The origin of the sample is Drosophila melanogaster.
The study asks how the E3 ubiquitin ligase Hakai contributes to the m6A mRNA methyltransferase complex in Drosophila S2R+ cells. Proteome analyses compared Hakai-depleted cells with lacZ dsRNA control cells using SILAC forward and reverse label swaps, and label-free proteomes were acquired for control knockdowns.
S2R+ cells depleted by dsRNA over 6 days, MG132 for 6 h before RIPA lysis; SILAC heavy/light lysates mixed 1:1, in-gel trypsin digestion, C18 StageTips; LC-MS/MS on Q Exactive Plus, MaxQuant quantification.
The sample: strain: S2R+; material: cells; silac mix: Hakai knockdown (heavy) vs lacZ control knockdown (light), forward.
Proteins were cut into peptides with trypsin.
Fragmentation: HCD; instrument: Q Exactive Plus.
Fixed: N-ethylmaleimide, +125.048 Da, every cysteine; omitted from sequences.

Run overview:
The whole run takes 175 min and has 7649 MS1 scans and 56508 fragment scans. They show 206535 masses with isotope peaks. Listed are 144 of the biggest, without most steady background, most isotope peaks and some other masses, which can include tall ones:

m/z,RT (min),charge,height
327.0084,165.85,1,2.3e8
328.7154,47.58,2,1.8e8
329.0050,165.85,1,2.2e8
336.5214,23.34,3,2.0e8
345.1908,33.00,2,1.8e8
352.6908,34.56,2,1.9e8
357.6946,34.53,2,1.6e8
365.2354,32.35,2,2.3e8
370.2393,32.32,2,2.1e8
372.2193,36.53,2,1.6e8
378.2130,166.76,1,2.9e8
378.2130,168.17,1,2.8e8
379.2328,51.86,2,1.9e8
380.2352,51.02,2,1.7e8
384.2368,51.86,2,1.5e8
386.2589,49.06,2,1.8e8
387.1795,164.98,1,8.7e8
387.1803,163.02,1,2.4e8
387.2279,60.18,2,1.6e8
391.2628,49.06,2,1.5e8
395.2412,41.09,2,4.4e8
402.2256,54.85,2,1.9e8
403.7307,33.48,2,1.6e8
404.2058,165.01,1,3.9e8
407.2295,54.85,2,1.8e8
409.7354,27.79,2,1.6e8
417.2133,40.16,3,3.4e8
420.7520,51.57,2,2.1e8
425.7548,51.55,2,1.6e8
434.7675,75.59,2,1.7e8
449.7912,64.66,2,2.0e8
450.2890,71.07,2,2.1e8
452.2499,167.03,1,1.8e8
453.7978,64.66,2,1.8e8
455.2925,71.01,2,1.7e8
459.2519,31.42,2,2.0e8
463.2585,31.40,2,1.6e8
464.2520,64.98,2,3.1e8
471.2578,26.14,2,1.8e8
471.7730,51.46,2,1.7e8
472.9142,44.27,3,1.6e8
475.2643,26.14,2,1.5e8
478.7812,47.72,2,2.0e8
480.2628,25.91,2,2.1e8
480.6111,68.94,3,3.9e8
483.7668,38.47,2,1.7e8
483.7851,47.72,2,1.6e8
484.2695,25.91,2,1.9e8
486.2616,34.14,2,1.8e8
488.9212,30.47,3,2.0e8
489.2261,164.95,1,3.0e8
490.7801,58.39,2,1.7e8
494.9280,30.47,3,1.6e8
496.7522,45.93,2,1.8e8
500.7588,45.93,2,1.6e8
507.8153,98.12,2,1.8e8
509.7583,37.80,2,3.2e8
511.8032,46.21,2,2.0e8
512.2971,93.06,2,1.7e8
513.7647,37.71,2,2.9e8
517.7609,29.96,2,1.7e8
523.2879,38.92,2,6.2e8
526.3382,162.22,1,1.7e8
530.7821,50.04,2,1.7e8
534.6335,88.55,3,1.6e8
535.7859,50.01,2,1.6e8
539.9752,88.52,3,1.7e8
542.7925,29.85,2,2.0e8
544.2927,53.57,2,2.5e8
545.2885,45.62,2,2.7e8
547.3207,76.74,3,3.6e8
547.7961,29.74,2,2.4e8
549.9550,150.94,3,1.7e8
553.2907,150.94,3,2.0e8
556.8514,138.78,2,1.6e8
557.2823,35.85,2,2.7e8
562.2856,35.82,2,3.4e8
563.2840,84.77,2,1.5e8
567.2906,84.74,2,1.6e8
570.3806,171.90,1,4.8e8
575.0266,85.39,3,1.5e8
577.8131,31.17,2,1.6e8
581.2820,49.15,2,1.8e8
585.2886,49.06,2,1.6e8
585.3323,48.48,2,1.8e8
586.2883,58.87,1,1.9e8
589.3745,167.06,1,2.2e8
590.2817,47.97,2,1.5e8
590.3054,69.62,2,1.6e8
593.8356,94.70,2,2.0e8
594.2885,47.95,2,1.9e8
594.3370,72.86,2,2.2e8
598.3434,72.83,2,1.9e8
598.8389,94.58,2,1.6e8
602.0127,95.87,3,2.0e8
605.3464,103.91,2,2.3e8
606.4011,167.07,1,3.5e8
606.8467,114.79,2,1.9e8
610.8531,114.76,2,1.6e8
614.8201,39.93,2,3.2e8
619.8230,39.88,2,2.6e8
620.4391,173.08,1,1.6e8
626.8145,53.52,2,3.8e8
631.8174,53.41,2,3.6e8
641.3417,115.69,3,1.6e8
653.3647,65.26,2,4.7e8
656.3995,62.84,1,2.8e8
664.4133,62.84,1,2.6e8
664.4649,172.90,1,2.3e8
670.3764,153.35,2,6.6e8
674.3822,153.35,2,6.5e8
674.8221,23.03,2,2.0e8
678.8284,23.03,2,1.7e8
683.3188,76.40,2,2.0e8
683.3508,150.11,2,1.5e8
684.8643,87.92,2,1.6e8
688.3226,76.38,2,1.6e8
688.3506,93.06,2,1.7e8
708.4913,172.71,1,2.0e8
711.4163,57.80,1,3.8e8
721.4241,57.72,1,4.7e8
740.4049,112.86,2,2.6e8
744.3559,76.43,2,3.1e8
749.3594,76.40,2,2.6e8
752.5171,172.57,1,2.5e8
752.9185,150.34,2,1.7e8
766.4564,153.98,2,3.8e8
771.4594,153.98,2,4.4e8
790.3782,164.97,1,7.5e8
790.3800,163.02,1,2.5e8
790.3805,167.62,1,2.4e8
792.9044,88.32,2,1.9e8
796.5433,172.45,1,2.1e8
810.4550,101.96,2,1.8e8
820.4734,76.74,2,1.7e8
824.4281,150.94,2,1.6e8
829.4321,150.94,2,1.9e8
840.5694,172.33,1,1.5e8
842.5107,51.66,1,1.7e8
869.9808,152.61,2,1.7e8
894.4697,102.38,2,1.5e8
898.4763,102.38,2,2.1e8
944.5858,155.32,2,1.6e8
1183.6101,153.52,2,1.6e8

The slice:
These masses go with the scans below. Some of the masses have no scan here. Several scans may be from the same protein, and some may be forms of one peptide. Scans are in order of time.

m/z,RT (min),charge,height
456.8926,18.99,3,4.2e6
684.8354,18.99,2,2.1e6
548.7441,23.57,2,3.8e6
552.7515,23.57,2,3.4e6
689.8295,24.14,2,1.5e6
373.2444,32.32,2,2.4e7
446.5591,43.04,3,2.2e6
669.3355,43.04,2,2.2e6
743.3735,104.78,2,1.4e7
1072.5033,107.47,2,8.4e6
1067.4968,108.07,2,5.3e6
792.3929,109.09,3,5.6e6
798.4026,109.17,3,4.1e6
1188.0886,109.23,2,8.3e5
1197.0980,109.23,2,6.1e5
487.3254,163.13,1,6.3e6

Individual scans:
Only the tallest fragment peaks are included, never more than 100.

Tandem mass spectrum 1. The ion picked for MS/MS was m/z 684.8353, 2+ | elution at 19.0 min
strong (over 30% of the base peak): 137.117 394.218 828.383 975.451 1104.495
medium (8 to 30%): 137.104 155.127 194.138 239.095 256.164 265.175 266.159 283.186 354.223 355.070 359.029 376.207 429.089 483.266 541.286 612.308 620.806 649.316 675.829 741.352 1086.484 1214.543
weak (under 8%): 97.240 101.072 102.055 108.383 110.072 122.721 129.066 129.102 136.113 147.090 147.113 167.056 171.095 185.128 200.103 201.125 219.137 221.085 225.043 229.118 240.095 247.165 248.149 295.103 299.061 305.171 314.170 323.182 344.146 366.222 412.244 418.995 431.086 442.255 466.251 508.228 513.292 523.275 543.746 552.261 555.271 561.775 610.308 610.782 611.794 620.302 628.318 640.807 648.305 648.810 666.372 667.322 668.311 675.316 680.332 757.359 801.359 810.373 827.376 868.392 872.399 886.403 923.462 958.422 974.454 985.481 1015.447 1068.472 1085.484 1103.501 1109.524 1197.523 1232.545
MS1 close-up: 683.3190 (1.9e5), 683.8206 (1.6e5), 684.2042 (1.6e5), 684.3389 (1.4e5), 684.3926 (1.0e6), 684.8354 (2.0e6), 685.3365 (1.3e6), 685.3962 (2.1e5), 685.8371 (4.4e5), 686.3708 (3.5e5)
Top hit: AGK[Label:13C(6)15N(2)]EFSEEEAQK[Label:13C(6)15N(2)]
Match confidence: confident
Peak identities: 155.127 is y1 | 283.186 is y2 | 354.223 is y3 | 483.266 is y4 | 612.308 is y5 | 741.352 is y6 | 828.383 is y7 | 975.451 is y8 | 1104.495 is y9 | 620.806 is y10²⁺ | 649.316 is y11²⁺ | 129.066 is b2 | 265.175 is b3 | 394.218 is b4 | 541.286 is b5 | 628.318 is b6 | 757.359 is b7 | 886.403 is b8 | 1015.447 is b9 | 508.228 is b9²⁺ | 1086.484 is b10 | 543.746 is b10²⁺ | 1214.543 is b11 | 137.117 is y1-H2O | 266.159 is y2-NH3 | 810.373 is y7-H2O | 958.422 is y8-NH3 | 611.794 is y10-H2O²⁺ | 640.807 is y11-NH3²⁺ | 247.165 is b3-H2O | 248.149 is b3-NH3 | 376.207 is b4-H2O | 523.275 is b5-H2O | 610.308 is b6-H2O | 868.392 is b8-H2O | 1068.472 is b10-H2O | 1197.523 is b11-NH3 | 101.072 is a2 | 366.222 is a4 | 513.292 is a5 | 675.829 is prec-H2O²⁺ | 194.138 is internal GK[Label:13C(6)15N(2)] | 200.103 is internal AQ | 305.171 is internal GK[Label:13C(6)15N(2)]E-H2O | 323.182 is internal GK[Label:13C(6)15N(2)]E | 102.055 is Imm-E

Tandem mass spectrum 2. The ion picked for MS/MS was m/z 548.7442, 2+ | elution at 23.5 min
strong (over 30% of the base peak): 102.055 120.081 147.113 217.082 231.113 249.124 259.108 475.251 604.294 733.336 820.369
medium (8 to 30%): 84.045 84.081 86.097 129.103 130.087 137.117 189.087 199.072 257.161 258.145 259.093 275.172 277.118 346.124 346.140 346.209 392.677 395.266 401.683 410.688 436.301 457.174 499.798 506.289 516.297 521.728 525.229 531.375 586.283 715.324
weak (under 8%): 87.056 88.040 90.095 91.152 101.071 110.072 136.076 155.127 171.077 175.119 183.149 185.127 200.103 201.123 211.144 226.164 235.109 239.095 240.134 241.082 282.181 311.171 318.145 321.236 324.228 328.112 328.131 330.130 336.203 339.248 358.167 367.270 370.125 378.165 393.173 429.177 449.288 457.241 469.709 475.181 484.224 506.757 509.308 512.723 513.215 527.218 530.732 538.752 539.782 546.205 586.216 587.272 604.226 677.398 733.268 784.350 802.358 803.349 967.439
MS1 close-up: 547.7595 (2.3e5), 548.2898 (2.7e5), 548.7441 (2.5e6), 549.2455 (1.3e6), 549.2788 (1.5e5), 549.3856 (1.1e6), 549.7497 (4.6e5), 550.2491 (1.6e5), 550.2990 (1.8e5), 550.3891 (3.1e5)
Top hit: EFSEEEAQK
Match confidence: confident
Peak identities: 147.113 is y1 | 275.172 is y2 | 346.209 is y3 | 475.251 is y4 | 604.294 is y5 | 733.336 is y6 | 820.369 is y7 | 410.688 is y7²⁺ | 967.439 is y8 | 484.224 is y8²⁺ | 277.118 is b2 | 129.103 is y1-H2O | 130.087 is y1-NH3 | 257.161 is y2-H2O | 258.145 is y2-NH3 | 457.241 is y4-H2O | 586.283 is y5-H2O | 587.272 is y5-NH3 | 715.324 is y6-H2O | 358.167 is y6-H2O²⁺ | 802.358 is y7-H2O | 803.349 is y7-NH3 | 401.683 is y7-H2O²⁺ | 259.108 is b2-H2O | 346.140 is b3-H2O | 475.181 is b4-H2O | 604.226 is b5-H2O | 733.268 is b6-H2O | 102.055 is a1 | 249.124 is a2 | 189.087 is internal SE-CO | 199.072 is internal SE-H2O | 200.103 is internal AQ | 217.082 is internal SE | 235.109 is internal FS | 241.082 is internal EE-H2O | 259.093 is internal EE | 328.112 is internal SEE-H2O | 330.130 is internal EEA | 346.124 is internal SEE | 84.045 is Imm-E-H2O | 84.081 is Imm-K-NH3 | 101.071 is Imm-Q | 120.081 is Imm-F

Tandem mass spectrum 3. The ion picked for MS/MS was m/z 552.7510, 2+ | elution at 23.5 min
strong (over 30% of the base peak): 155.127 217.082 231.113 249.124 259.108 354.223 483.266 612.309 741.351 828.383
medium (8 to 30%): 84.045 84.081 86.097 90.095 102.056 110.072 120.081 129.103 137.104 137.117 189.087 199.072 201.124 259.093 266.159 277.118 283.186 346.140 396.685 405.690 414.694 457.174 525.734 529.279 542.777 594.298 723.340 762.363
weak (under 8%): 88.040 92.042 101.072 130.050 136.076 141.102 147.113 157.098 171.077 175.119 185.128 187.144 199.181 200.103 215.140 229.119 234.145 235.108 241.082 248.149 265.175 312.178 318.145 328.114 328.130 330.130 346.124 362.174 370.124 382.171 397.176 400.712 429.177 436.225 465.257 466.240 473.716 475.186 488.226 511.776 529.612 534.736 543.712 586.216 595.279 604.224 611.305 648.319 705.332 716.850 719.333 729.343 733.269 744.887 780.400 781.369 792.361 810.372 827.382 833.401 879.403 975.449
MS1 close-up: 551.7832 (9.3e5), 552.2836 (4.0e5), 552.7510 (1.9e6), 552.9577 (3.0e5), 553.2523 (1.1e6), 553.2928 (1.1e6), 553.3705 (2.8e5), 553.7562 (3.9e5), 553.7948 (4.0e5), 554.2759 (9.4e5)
Compared with scan 2, this peptide measures about 8.01 Da heavier. Shared peaks include scan 2's b2. Moved by the same mass: that scan's y1 to 155.127, y2 to 283.186, y3 to 354.223, y4 to 483.266, y5 to 612.309.
Top hit: EFSEEEAQK[Label:13C(6)15N(2)]
Match confidence: confident
Peak identities: 155.127 is y1 | 283.186 is y2 | 354.223 is y3 | 483.266 is y4 | 612.309 is y5 | 741.351 is y6 | 828.383 is y7 | 414.694 is y7²⁺ | 975.449 is y8 | 488.226 is y8²⁺ | 277.118 is b2 | 137.117 is y1-H2O | 265.175 is y2-H2O | 266.159 is y2-NH3 | 465.257 is y4-H2O | 466.240 is y4-NH3 | 594.298 is y5-H2O | 595.279 is y5-NH3 | 723.340 is y6-H2O | 362.174 is y6-H2O²⁺ | 810.372 is y7-H2O | 405.690 is y7-H2O²⁺ | 259.108 is b2-H2O | 346.140 is b3-H2O | 475.186 is b4-H2O | 604.224 is b5-H2O | 733.269 is b6-H2O | 102.056 is a1 | 249.124 is a2 | 189.087 is internal SE-CO | 199.072 is internal SE-H2O | 200.103 is internal AQ | 217.082 is internal SE | 235.108 is internal FS | 241.082 is internal EE-H2O | 259.093 is internal EE | 328.114 is internal SEE-H2O | 330.130 is internal EEA | 346.124 is internal SEE | 84.045 is Imm-E-H2O | 101.072 is Imm-Q | 120.081 is Imm-F

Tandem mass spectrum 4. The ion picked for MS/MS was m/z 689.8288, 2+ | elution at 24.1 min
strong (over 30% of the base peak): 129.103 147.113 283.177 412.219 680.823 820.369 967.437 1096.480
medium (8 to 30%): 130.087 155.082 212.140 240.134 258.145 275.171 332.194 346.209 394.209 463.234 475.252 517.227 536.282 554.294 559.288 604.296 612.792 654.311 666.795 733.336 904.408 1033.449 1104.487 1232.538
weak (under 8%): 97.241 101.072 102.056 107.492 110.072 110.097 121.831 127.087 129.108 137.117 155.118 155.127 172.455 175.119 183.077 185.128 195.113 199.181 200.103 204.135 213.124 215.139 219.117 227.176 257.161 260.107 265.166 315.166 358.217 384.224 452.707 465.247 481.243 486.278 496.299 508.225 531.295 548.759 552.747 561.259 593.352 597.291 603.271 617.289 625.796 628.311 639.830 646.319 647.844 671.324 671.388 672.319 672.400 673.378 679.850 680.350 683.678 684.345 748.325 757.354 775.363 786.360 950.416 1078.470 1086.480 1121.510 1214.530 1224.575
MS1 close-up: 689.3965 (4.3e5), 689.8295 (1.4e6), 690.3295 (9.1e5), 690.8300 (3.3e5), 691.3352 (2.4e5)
Compared with scan 2, the neutral mass is about 282.17 Da heavier. Shared peaks include that scan's y1, y2, y3, y4, y5, y6, y7 and y8. Moved by the same mass: that scan's b2 to 559.288 (b5 here).
Top hit: [Delta:H(2)C(2)]-AGKEFSEEEAQK
Match confidence: likely
Peak identities: 147.113 is y1 | 275.171 is y2 | 346.209 is y3 | 475.252 is y4 | 604.296 is y5 | 733.336 is y6 | 820.369 is y7 | 967.437 is y8 | 1096.480 is y9 | 1224.575 is y10 | 612.792 is y10²⁺ | 155.082 is b2 | 283.177 is b3 | 412.219 is b4 | 559.288 is b5 | 646.319 is b6 | 775.363 is b7 | 904.408 is b8 | 452.707 is b8²⁺ | 1033.449 is b9 | 517.227 is b9²⁺ | 1104.487 is b10 | 552.747 is b10²⁺ | 1232.538 is b11 | 129.103 is y1-H2O | 130.087 is y1-NH3 | 257.161 is y2-H2O | 258.145 is y2-NH3 | 950.416 is y8-NH3 | 1078.470 is y9-H2O | 265.166 is b3-H2O | 394.209 is b4-H2O | 628.311 is b6-H2O | 757.354 is b7-H2O | 508.225 is b9-H2O²⁺ | 1086.480 is b10-H2O | 1214.530 is b11-H2O | 127.087 is a2 | 384.224 is a4 | 531.295 is a5 | 680.823 is prec-H2O²⁺ | 200.103 is internal AQ | 315.166 is internal GKE | 101.072 is Imm-Q | 102.056 is Imm-E

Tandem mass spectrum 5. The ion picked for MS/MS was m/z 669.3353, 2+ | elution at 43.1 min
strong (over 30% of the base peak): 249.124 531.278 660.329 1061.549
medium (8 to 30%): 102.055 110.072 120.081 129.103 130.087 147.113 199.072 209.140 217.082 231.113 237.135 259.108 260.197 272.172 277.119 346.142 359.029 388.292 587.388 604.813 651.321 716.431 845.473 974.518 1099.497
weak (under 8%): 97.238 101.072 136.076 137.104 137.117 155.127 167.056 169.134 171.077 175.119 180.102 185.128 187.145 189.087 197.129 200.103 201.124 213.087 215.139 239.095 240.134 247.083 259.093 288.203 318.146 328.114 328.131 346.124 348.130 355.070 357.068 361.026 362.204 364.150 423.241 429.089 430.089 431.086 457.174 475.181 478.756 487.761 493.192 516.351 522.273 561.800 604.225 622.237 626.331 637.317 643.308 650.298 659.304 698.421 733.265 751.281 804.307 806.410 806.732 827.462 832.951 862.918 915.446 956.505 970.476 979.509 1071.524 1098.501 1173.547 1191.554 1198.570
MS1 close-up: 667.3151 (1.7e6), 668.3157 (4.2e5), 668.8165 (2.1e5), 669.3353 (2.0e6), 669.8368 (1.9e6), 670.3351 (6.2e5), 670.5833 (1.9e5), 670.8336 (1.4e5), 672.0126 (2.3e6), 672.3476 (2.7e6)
Compared with scan 2, the neutral mass is about 241.18 Da heavier. The peaks in common include that scan's b2 and y1. Shifted by that mass: that scan's y2 to 516.351 (y4 here), y3 to 587.388 (y5 here), y4 to 716.431 (y6 here), y5 to 845.473 (y7 here), y6 to 974.518 (y8 here).
Top hit: EFSEEEAQKLK
Match confidence: confident
Peak identities: 147.113 is y1 | 260.197 is y2 | 388.292 is y3 | 516.351 is y4 | 587.388 is y5 | 716.431 is y6 | 845.473 is y7 | 423.241 is y7²⁺ | 974.518 is y8 | 487.761 is y8²⁺ | 1061.549 is y9 | 531.278 is y9²⁺ | 604.813 is y10²⁺ | 277.119 is b2 | 364.150 is b3 | 493.192 is b4 | 622.237 is b5 | 751.281 is b6 | 1191.554 is b10 | 129.103 is y1-H2O | 130.087 is y1-NH3 | 698.421 is y6-H2O | 827.462 is y7-H2O | 956.505 is y8-H2O | 478.756 is y8-H2O²⁺ | 522.273 is y9-H2O²⁺ | 259.108 is b2-H2O | 346.142 is b3-H2O | 475.181 is b4-H2O | 604.225 is b5-H2O | 733.265 is b6-H2O | 804.307 is b7-H2O | 1173.547 is b10-H2O | 102.055 is a1 | 249.124 is a2 | 660.329 is prec-H2O²⁺ | 189.087 is internal SE-CO | 199.072 is internal SE-H2O | 200.103 is internal AQ | 217.082 is internal SE | 259.093 is internal EE | 328.114 is internal SEE-H2O | 346.124 is internal SEE | 101.072 is Imm-Q | 120.081 is Imm-F

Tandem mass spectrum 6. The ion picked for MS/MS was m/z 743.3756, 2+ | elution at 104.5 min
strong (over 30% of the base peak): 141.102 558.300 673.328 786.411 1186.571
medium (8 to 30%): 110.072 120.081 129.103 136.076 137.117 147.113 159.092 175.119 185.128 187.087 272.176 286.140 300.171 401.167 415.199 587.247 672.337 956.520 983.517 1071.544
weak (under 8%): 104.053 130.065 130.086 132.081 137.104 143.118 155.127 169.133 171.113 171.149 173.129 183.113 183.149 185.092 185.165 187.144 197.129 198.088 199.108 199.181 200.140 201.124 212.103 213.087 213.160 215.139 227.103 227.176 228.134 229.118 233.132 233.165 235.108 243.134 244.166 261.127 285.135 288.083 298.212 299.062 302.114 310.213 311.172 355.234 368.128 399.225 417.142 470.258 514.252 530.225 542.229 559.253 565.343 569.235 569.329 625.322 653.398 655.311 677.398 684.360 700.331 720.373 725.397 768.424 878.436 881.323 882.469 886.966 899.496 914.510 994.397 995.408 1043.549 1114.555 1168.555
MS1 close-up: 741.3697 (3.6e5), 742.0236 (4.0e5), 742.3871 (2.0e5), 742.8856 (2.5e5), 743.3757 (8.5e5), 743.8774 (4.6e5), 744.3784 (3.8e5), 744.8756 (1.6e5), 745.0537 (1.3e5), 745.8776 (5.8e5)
Top hit: LWDDGIIDPANTR
Match confidence: confident
Peak identities: 175.119 is y1 | 558.300 is y5 | 673.328 is y6 | 786.411 is y7 | 899.496 is y8 | 956.520 is y9 | 1071.544 is y10 | 1186.571 is y11 | 300.171 is b2 | 415.199 is b3 | 530.225 is b4 | 587.247 is b5 | 700.331 is b6 | 655.311 is y6-H2O | 882.469 is y8-NH3 | 1168.555 is y11-H2O | 569.235 is b5-H2O | 272.176 is a2 | 559.253 is a5 | 672.337 is a6 | 143.118 is internal GI-CO | 171.113 is internal GI | 185.092 is internal DP-CO | 199.181 is internal II-CO | 201.124 is internal ID-CO | 213.087 is internal DP | 227.176 is internal II | 229.118 is internal ID | 286.140 is internal DGI | 288.083 is internal DDG | 302.114 is internal WD | 399.225 is internal DGII | 401.167 is internal DDGI | 417.142 is internal WDD | 159.092 is Imm-W

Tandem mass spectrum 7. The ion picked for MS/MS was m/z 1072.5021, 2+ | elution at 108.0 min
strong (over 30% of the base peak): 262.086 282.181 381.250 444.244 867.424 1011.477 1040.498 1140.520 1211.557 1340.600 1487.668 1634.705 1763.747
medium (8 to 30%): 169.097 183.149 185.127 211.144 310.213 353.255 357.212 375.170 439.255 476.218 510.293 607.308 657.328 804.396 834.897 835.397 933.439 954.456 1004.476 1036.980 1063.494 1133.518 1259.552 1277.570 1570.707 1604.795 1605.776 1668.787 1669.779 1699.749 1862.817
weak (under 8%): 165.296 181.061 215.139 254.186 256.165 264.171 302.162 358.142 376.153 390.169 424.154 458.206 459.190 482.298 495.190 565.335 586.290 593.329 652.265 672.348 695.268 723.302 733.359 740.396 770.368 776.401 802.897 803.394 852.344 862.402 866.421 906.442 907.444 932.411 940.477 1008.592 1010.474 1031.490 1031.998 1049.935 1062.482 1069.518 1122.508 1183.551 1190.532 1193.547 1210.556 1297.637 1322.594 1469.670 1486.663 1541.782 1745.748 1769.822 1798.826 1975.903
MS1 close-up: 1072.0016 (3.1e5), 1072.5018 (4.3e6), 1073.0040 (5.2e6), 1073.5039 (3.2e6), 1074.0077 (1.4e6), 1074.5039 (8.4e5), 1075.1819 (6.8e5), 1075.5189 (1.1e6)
Top hit: APIVEM[Oxidation]FEAEGSPYYSTAR[Label:13C(6)15N(4)]
Match confidence: confident
Peak identities: 185.127 is y1 | 256.165 is y2 | 357.212 is y3 | 444.244 is y4 | 607.308 is y5 | 770.368 is y6 | 867.424 is y7 | 954.456 is y8 | 1011.477 is y9 | 1140.520 is y10 | 1211.557 is y11 | 1340.600 is y12 | 1487.668 is y13 | 1634.705 is y14 | 1763.747 is y15 | 1862.817 is y16 | 1975.903 is y17 | 1036.980 is y18²⁺ | 169.097 is b2 | 282.181 is b3 | 381.250 is b4 | 510.293 is b5 | 657.328 is b6 | 804.396 is b7 | 933.439 is b8 | 1004.476 is b9 | 1133.518 is b10 | 1190.532 is b11 | 1277.570 is b12 | 1122.508 is y10-H2O | 1193.547 is y11-H2O | 1322.594 is y12-H2O | 1469.670 is y13-H2O | 1570.707 is y14-CH4SO | 1699.749 is y15-CH4SO | 1745.748 is y15-H2O | 1798.826 is y16-CH4SO | 264.171 is b3-H2O | 593.329 is b6-CH4SO | 740.396 is b7-CH4SO | 940.477 is b9-CH4SO | 1069.518 is b10-CH4SO | 1259.552 is b12-H2O | 254.186 is a3 | 353.255 is a4 | 482.298 is a5 | 776.401 is a7 | 1040.498 is prec-CH4SO²⁺ | 1063.494 is prec-H2O²⁺ | 183.149 is internal PI-CO | 211.144 is internal PI | 310.213 is internal PIV | 358.142 is internal VEM[Oxidation]-H2O | 376.153 is internal VEM[Oxidation] | 424.154 is internal EM[Oxidation]F | 439.255 is internal PIVE | 495.190 is internal M[Oxidation]FEA | 586.290 is internal PIVEM[Oxidation] | 733.359 is internal PIVEM[Oxidation]F

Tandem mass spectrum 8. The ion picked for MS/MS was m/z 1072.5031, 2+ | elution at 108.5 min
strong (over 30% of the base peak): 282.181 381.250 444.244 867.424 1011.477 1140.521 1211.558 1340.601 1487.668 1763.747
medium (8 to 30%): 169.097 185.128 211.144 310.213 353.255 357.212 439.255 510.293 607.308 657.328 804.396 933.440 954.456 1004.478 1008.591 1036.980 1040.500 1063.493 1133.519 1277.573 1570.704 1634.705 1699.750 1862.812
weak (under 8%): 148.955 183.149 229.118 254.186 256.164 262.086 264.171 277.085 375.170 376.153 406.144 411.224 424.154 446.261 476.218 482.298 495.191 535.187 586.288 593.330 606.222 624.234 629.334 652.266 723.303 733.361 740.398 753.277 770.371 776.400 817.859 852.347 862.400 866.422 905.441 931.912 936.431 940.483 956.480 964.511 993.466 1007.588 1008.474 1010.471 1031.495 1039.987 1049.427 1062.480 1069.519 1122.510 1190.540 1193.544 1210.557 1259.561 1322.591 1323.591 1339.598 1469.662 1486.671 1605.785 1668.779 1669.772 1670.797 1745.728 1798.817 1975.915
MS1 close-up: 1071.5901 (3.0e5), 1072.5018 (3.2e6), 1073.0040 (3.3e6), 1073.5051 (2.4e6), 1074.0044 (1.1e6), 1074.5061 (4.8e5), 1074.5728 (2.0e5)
Same precursor as scan 7 and at about the same time. Recurring here: scan 7's y11, y12, y13, y14, y15, y16, y17 and y18²⁺.
Top hit: APIVEM[Oxidation]FEAEGSPYYSTAR[Label:13C(6)15N(4)]
Match confidence: confident
Peak identities: 185.128 is y1 | 256.164 is y2 | 357.212 is y3 | 444.244 is y4 | 607.308 is y5 | 770.371 is y6 | 867.424 is y7 | 954.456 is y8 | 1011.477 is y9 | 1140.521 is y10 | 1211.558 is y11 | 1340.601 is y12 | 1487.668 is y13 | 1634.705 is y14 | 817.859 is y14²⁺ | 1763.747 is y15 | 1862.812 is y16 | 931.912 is y16²⁺ | 1975.915 is y17 | 1036.980 is y18²⁺ | 169.097 is b2 | 282.181 is b3 | 381.250 is b4 | 510.293 is b5 | 657.328 is b6 | 804.396 is b7 | 933.440 is b8 | 1004.478 is b9 | 1133.519 is b10 | 1190.540 is b11 | 1277.573 is b12 | 993.466 is y9-H2O | 1122.510 is y10-H2O | 1193.544 is y11-H2O | 1322.591 is y12-H2O | 1469.662 is y13-H2O | 1570.704 is y14-CH4SO | 1699.750 is y15-CH4SO | 1745.728 is y15-H2O | 1798.817 is y16-CH4SO | 264.171 is b3-H2O | 593.330 is b6-CH4SO | 740.398 is b7-CH4SO | 940.483 is b9-CH4SO | 1069.519 is b10-CH4SO | 1259.561 is b12-H2O | 254.186 is a3 | 353.255 is a4 | 482.298 is a5 | 629.334 is a6 | 776.400 is a7 | 905.441 is a8 | 1040.500 is prec-CH4SO²⁺ | 1063.493 is prec-H2O²⁺ | 183.149 is internal PI-CO | 211.144 is internal PI | 229.118 is internal VE | 277.085 is internal EM[Oxidation] | 310.213 is internal PIV | 376.153 is internal VEM[Oxidation] | 406.144 is internal EM[Oxidation]F-H2O | 424.154 is internal EM[Oxidation]F | 439.255 is internal PIVE | 495.191 is internal M[Oxidation]FEA | 586.288 is internal PIVEM[Oxidation] | 733.361 is internal PIVEM[Oxidation]F | 1323.591 is y12-H2O M+1

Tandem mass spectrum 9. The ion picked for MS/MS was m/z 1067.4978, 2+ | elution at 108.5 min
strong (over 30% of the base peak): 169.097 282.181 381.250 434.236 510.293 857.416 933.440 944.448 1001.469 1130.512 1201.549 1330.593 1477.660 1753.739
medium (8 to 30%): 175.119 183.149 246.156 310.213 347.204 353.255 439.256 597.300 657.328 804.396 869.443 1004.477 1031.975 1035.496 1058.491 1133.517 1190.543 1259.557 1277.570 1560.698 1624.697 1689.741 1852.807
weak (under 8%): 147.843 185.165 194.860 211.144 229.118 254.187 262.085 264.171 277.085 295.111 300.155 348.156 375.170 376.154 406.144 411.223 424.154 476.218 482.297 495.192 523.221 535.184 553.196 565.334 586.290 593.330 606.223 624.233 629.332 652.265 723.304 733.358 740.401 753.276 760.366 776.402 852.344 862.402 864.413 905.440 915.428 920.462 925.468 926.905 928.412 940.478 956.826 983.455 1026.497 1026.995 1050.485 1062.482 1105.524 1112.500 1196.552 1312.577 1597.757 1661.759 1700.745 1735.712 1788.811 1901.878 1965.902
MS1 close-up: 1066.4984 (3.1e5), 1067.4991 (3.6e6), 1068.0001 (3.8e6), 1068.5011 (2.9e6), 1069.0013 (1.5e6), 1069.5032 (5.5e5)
Compared with scan 7, the neutral mass is about 10.01 Da lighter. Shared peaks include scan 7's b5, b6, b7, b8, b9, b10, b11 and b12. Moved by the same mass: scan 7's y1 to 175.119, y2 to 246.156, y3 to 347.204, y4 to 434.236, y5 to 597.300.
Top hit: APIVEM[Oxidation]FEAEGSPYYSTAR
Match confidence: confident
Peak identities: 175.119 is y1 | 246.156 is y2 | 347.204 is y3 | 434.236 is y4 | 597.300 is y5 | 760.366 is y6 | 857.416 is y7 | 944.448 is y8 | 1001.469 is y9 | 1130.512 is y10 | 1201.549 is y11 | 1330.593 is y12 | 1477.660 is y13 | 1624.697 is y14 | 1753.739 is y15 | 1852.807 is y16 | 926.905 is y16²⁺ | 1965.902 is y17 | 983.455 is y17²⁺ | 1031.975 is y18²⁺ | 169.097 is b2 | 282.181 is b3 | 381.250 is b4 | 510.293 is b5 | 657.328 is b6 | 804.396 is b7 | 933.440 is b8 | 1004.477 is b9 | 1133.517 is b10 | 1190.543 is b11 | 1277.570 is b12 | 1700.745 is b15 | 1112.500 is y10-H2O | 1312.577 is y12-H2O | 1560.698 is y14-CH4SO | 1689.741 is y15-CH4SO | 1788.811 is y16-CH4SO | 264.171 is b3-H2O | 593.330 is b6-CH4SO | 740.401 is b7-CH4SO | 869.443 is b8-CH4SO | 915.428 is b8-H2O | 940.478 is b9-CH4SO | 1259.557 is b12-H2O | 254.187 is a3 | 353.255 is a4 | 482.297 is a5 | 629.332 is a6 | 776.402 is a7 | 905.440 is a8 | 1105.524 is a10 | 1035.496 is prec-CH4SO²⁺ | 1058.491 is prec-H2O²⁺ | 183.149 is internal PI-CO | 211.144 is internal PI | 229.118 is internal VE | 277.085 is internal EM[Oxidation] | 295.111 is internal M[Oxidation]F | 310.213 is internal PIV | 348.156 is internal FEA | 376.154 is internal VEM[Oxidation] | 406.144 is internal EM[Oxidation]F-H2O | 424.154 is internal EM[Oxidation]F | 439.256 is internal PIVE | 495.192 is internal M[Oxidation]FEA | 523.221 is internal VEM[Oxidation]F | 553.196 is internal EM[Oxidation]FE | 586.290 is internal PIVEM[Oxidation] | 733.358 is internal PIVEM[Oxidation]F

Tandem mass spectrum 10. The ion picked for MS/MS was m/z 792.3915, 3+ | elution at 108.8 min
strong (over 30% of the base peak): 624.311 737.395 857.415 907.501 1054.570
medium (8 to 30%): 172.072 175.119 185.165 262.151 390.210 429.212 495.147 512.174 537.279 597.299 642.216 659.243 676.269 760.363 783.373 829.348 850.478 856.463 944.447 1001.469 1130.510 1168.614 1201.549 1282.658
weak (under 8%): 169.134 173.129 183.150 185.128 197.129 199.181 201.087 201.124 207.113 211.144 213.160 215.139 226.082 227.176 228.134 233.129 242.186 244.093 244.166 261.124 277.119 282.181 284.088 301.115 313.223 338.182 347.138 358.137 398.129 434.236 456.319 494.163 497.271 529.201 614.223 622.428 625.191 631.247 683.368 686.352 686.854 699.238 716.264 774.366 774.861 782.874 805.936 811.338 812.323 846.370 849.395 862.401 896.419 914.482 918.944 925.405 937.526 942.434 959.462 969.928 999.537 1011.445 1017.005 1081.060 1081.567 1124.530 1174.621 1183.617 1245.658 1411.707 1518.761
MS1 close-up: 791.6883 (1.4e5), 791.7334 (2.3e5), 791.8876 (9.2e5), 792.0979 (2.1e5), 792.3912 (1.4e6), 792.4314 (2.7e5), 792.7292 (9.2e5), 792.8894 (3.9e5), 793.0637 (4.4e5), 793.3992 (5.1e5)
Compared with scan 9, the neutral mass is about 241.17 Da heavier. Shared peaks include that scan's y4, y5, y6, y7, y8, y9, y10 and y11. Shifted by that mass: scan 9's b4 to 622.428 (b6 here), b8 to 1174.621 (b10 here), b9 to 1245.658 (b11 here), b12 to 1518.761 (b14 here).
Top hit: LKAPIVEM[Oxidation]FEAEGSPYYSTAR
Match confidence: confident
Peak identities: 175.119 is y1 | 434.236 is y4 | 597.299 is y5 | 760.363 is y6 | 857.415 is y7 | 429.212 is y7²⁺ | 944.447 is y8 | 1001.469 is y9 | 1130.510 is y10 | 1201.549 is y11 | 242.186 is b2 | 313.223 is b3 | 622.428 is b6 | 1174.621 is b10 | 1245.658 is b11 | 1518.761 is b14 | 197.129 is b4-NH3²⁺ | 282.181 is internal API

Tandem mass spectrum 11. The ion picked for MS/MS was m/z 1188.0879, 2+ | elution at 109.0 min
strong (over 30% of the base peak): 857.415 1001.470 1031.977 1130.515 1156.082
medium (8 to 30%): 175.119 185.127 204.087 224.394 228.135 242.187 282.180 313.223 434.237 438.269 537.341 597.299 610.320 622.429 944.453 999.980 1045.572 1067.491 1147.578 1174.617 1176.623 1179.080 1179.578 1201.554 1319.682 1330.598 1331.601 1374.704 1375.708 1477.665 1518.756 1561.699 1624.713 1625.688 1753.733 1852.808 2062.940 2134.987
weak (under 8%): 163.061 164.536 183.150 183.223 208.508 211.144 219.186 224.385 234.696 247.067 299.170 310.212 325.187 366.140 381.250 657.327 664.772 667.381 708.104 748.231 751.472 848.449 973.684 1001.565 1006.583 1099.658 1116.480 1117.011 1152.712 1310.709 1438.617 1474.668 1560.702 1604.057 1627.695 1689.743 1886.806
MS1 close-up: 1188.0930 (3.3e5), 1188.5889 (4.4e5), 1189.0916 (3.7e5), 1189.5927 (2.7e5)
Same neutral mass as scan 10, at another charge and at about the same time. Shared peaks include that scan's y1, y4, y5, y7, y8, y9, y10 and y11.
Top hit: LKAPIVEM[Oxidation]FEAEGSPYYSTAR
Match confidence: confident
Peak identities: 175.119 is y1 | 434.237 is y4 | 597.299 is y5 | 857.415 is y7 | 944.453 is y8 | 1001.470 is y9 | 1130.515 is y10 | 1201.554 is y11 | 1330.598 is y12 | 1477.665 is y13 | 1624.713 is y14 | 1753.733 is y15 | 1852.808 is y16 | 2062.940 is y18 | 1031.977 is y18²⁺ | 1067.491 is y19²⁺ | 242.187 is b2 | 313.223 is b3 | 622.429 is b6 | 751.472 is b7 | 1045.572 is b9 | 1174.617 is b10 | 1374.704 is b12 | 1518.756 is b14 | 1560.702 is y14-CH4SO | 1689.743 is y15-CH4SO | 999.980 is y18-CH4SO²⁺ | 1310.709 is b12-CH4SO | 1156.082 is prec-CH4SO²⁺ | 1179.080 is prec-H2O²⁺ | 1179.578 is prec-NH3²⁺ | 183.150 is internal PI-CO | 211.144 is internal PI | 282.180 is internal API | 310.212 is internal PIV | 381.250 is internal APIV | 1331.601 is y12 M+1 | 1375.708 is b12 M+1 | 1561.699 is y14-CH4SO M+1

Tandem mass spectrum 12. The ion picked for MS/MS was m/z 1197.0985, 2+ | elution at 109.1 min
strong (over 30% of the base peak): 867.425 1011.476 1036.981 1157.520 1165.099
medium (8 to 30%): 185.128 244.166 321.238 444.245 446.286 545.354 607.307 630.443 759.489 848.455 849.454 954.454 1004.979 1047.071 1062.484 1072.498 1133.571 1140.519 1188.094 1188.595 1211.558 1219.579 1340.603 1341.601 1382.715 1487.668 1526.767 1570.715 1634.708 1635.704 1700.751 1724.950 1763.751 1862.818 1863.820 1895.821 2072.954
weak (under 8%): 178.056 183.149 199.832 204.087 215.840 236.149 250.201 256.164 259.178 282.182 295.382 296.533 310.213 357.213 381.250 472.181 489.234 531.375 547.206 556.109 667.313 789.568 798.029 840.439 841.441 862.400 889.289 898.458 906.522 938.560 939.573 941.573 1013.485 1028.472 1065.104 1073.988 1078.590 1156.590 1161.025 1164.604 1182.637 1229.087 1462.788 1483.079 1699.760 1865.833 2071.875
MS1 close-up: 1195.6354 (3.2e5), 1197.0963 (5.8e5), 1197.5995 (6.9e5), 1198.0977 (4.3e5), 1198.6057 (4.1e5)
Compared with scan 8, the neutral mass is about 249.19 Da heavier. Recurring here: scan 8's y10, y11, y12, y13, y14, y15, y16 and y18²⁺. Moved by the same mass: that scan's b3 to 531.375 (b5 here), b4 to 630.443 (b6 here), b5 to 759.489 (b7 here), b6 to 906.522 (b8 here), b8 to 1182.637 (b10 here).
Top hit: LK[Label:13C(6)15N(2)]APIVEM[Oxidation]FEAEGSPYYSTAR[Label:13C(6)15N(4)]
Match confidence: confident
Peak identities: 185.128 is y1 | 256.164 is y2 | 357.213 is y3 | 444.245 is y4 | 607.307 is y5 | 867.425 is y7 | 954.454 is y8 | 1011.476 is y9 | 1140.519 is y10 | 1211.558 is y11 | 1340.603 is y12 | 1487.668 is y13 | 1634.708 is y14 | 1763.751 is y15 | 1862.818 is y16 | 2072.954 is y18 | 1036.981 is y18²⁺ | 1072.498 is y19²⁺ | 250.201 is b2 | 321.238 is b3 | 531.375 is b5 | 630.443 is b6 | 759.489 is b7 | 906.522 is b8 | 1182.637 is b10 | 1382.715 is b12 | 1526.767 is b14 | 1570.715 is y14-CH4SO | 1699.760 is y15-CH4SO | 1004.979 is y18-CH4SO²⁺ | 1028.472 is y18-NH3²⁺ | 1165.099 is prec-CH4SO²⁺ | 1188.094 is prec-H2O²⁺ | 282.182 is internal API | 310.213 is internal PIV | 381.250 is internal APIV | 1188.595 is prec-H2O²⁺ M+1 | 1341.601 is y12 M+1 | 1635.704 is y14 M+1 | 1700.751 is y15-CH4SO M+1 | 1863.820 is y16 M+1

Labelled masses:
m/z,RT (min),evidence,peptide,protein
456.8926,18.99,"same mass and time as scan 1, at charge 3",AGK[Label:13C(6)15N(2)]EFSEEEAQK[Label:13C(6)15N(2)],Mccc2
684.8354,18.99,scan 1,AGK[Label:13C(6)15N(2)]EFSEEEAQK[Label:13C(6)15N(2)],Mccc2
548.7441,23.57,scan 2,EFSEEEAQK,Mccc2
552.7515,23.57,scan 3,EFSEEEAQK[Label:13C(6)15N(2)],Mccc2
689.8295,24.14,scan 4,[Delta:H(2)C(2)]-AGKEFSEEEAQK (uncertain),"Mccc2, if the peptide is right"
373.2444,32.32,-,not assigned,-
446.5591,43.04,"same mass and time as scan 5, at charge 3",EFSEEEAQKLK,Mccc2
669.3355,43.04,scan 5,EFSEEEAQKLK,Mccc2
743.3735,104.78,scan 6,LWDDGIIDPANTR,Mccc2
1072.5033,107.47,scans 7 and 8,APIVEM[Oxidation]FEAEGSPYYSTAR[Label:13C(6)15N(4)],Mccc2
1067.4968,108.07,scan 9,APIVEM[Oxidation]FEAEGSPYYSTAR,Mccc2
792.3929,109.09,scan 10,LKAPIVEM[Oxidation]FEAEGSPYYSTAR,Mccc2
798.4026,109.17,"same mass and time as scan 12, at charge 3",LK[Label:13C(6)15N(2)]APIVEM[Oxidation]FEAEGSPYYSTAR[Label:13C(6)15N(4)],Mccc2
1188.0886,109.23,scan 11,LKAPIVEM[Oxidation]FEAEGSPYYSTAR,Mccc2
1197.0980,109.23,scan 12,LK[Label:13C(6)15N(2)]APIVEM[Oxidation]FEAEGSPYYSTAR[Label:13C(6)15N(4)],Mccc2
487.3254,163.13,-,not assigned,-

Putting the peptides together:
- Scans 1, 2, 3, 5, 6, 7, 8, 9, 10, 11 and 12: 6 peptides of Probable methylcrotonoyl-CoA carboxylase beta chain, mitochondrial (Mccc2, Q9V9A7). These scans cover residues 508-553 of its 578 residues. Scan 4 may belong here too.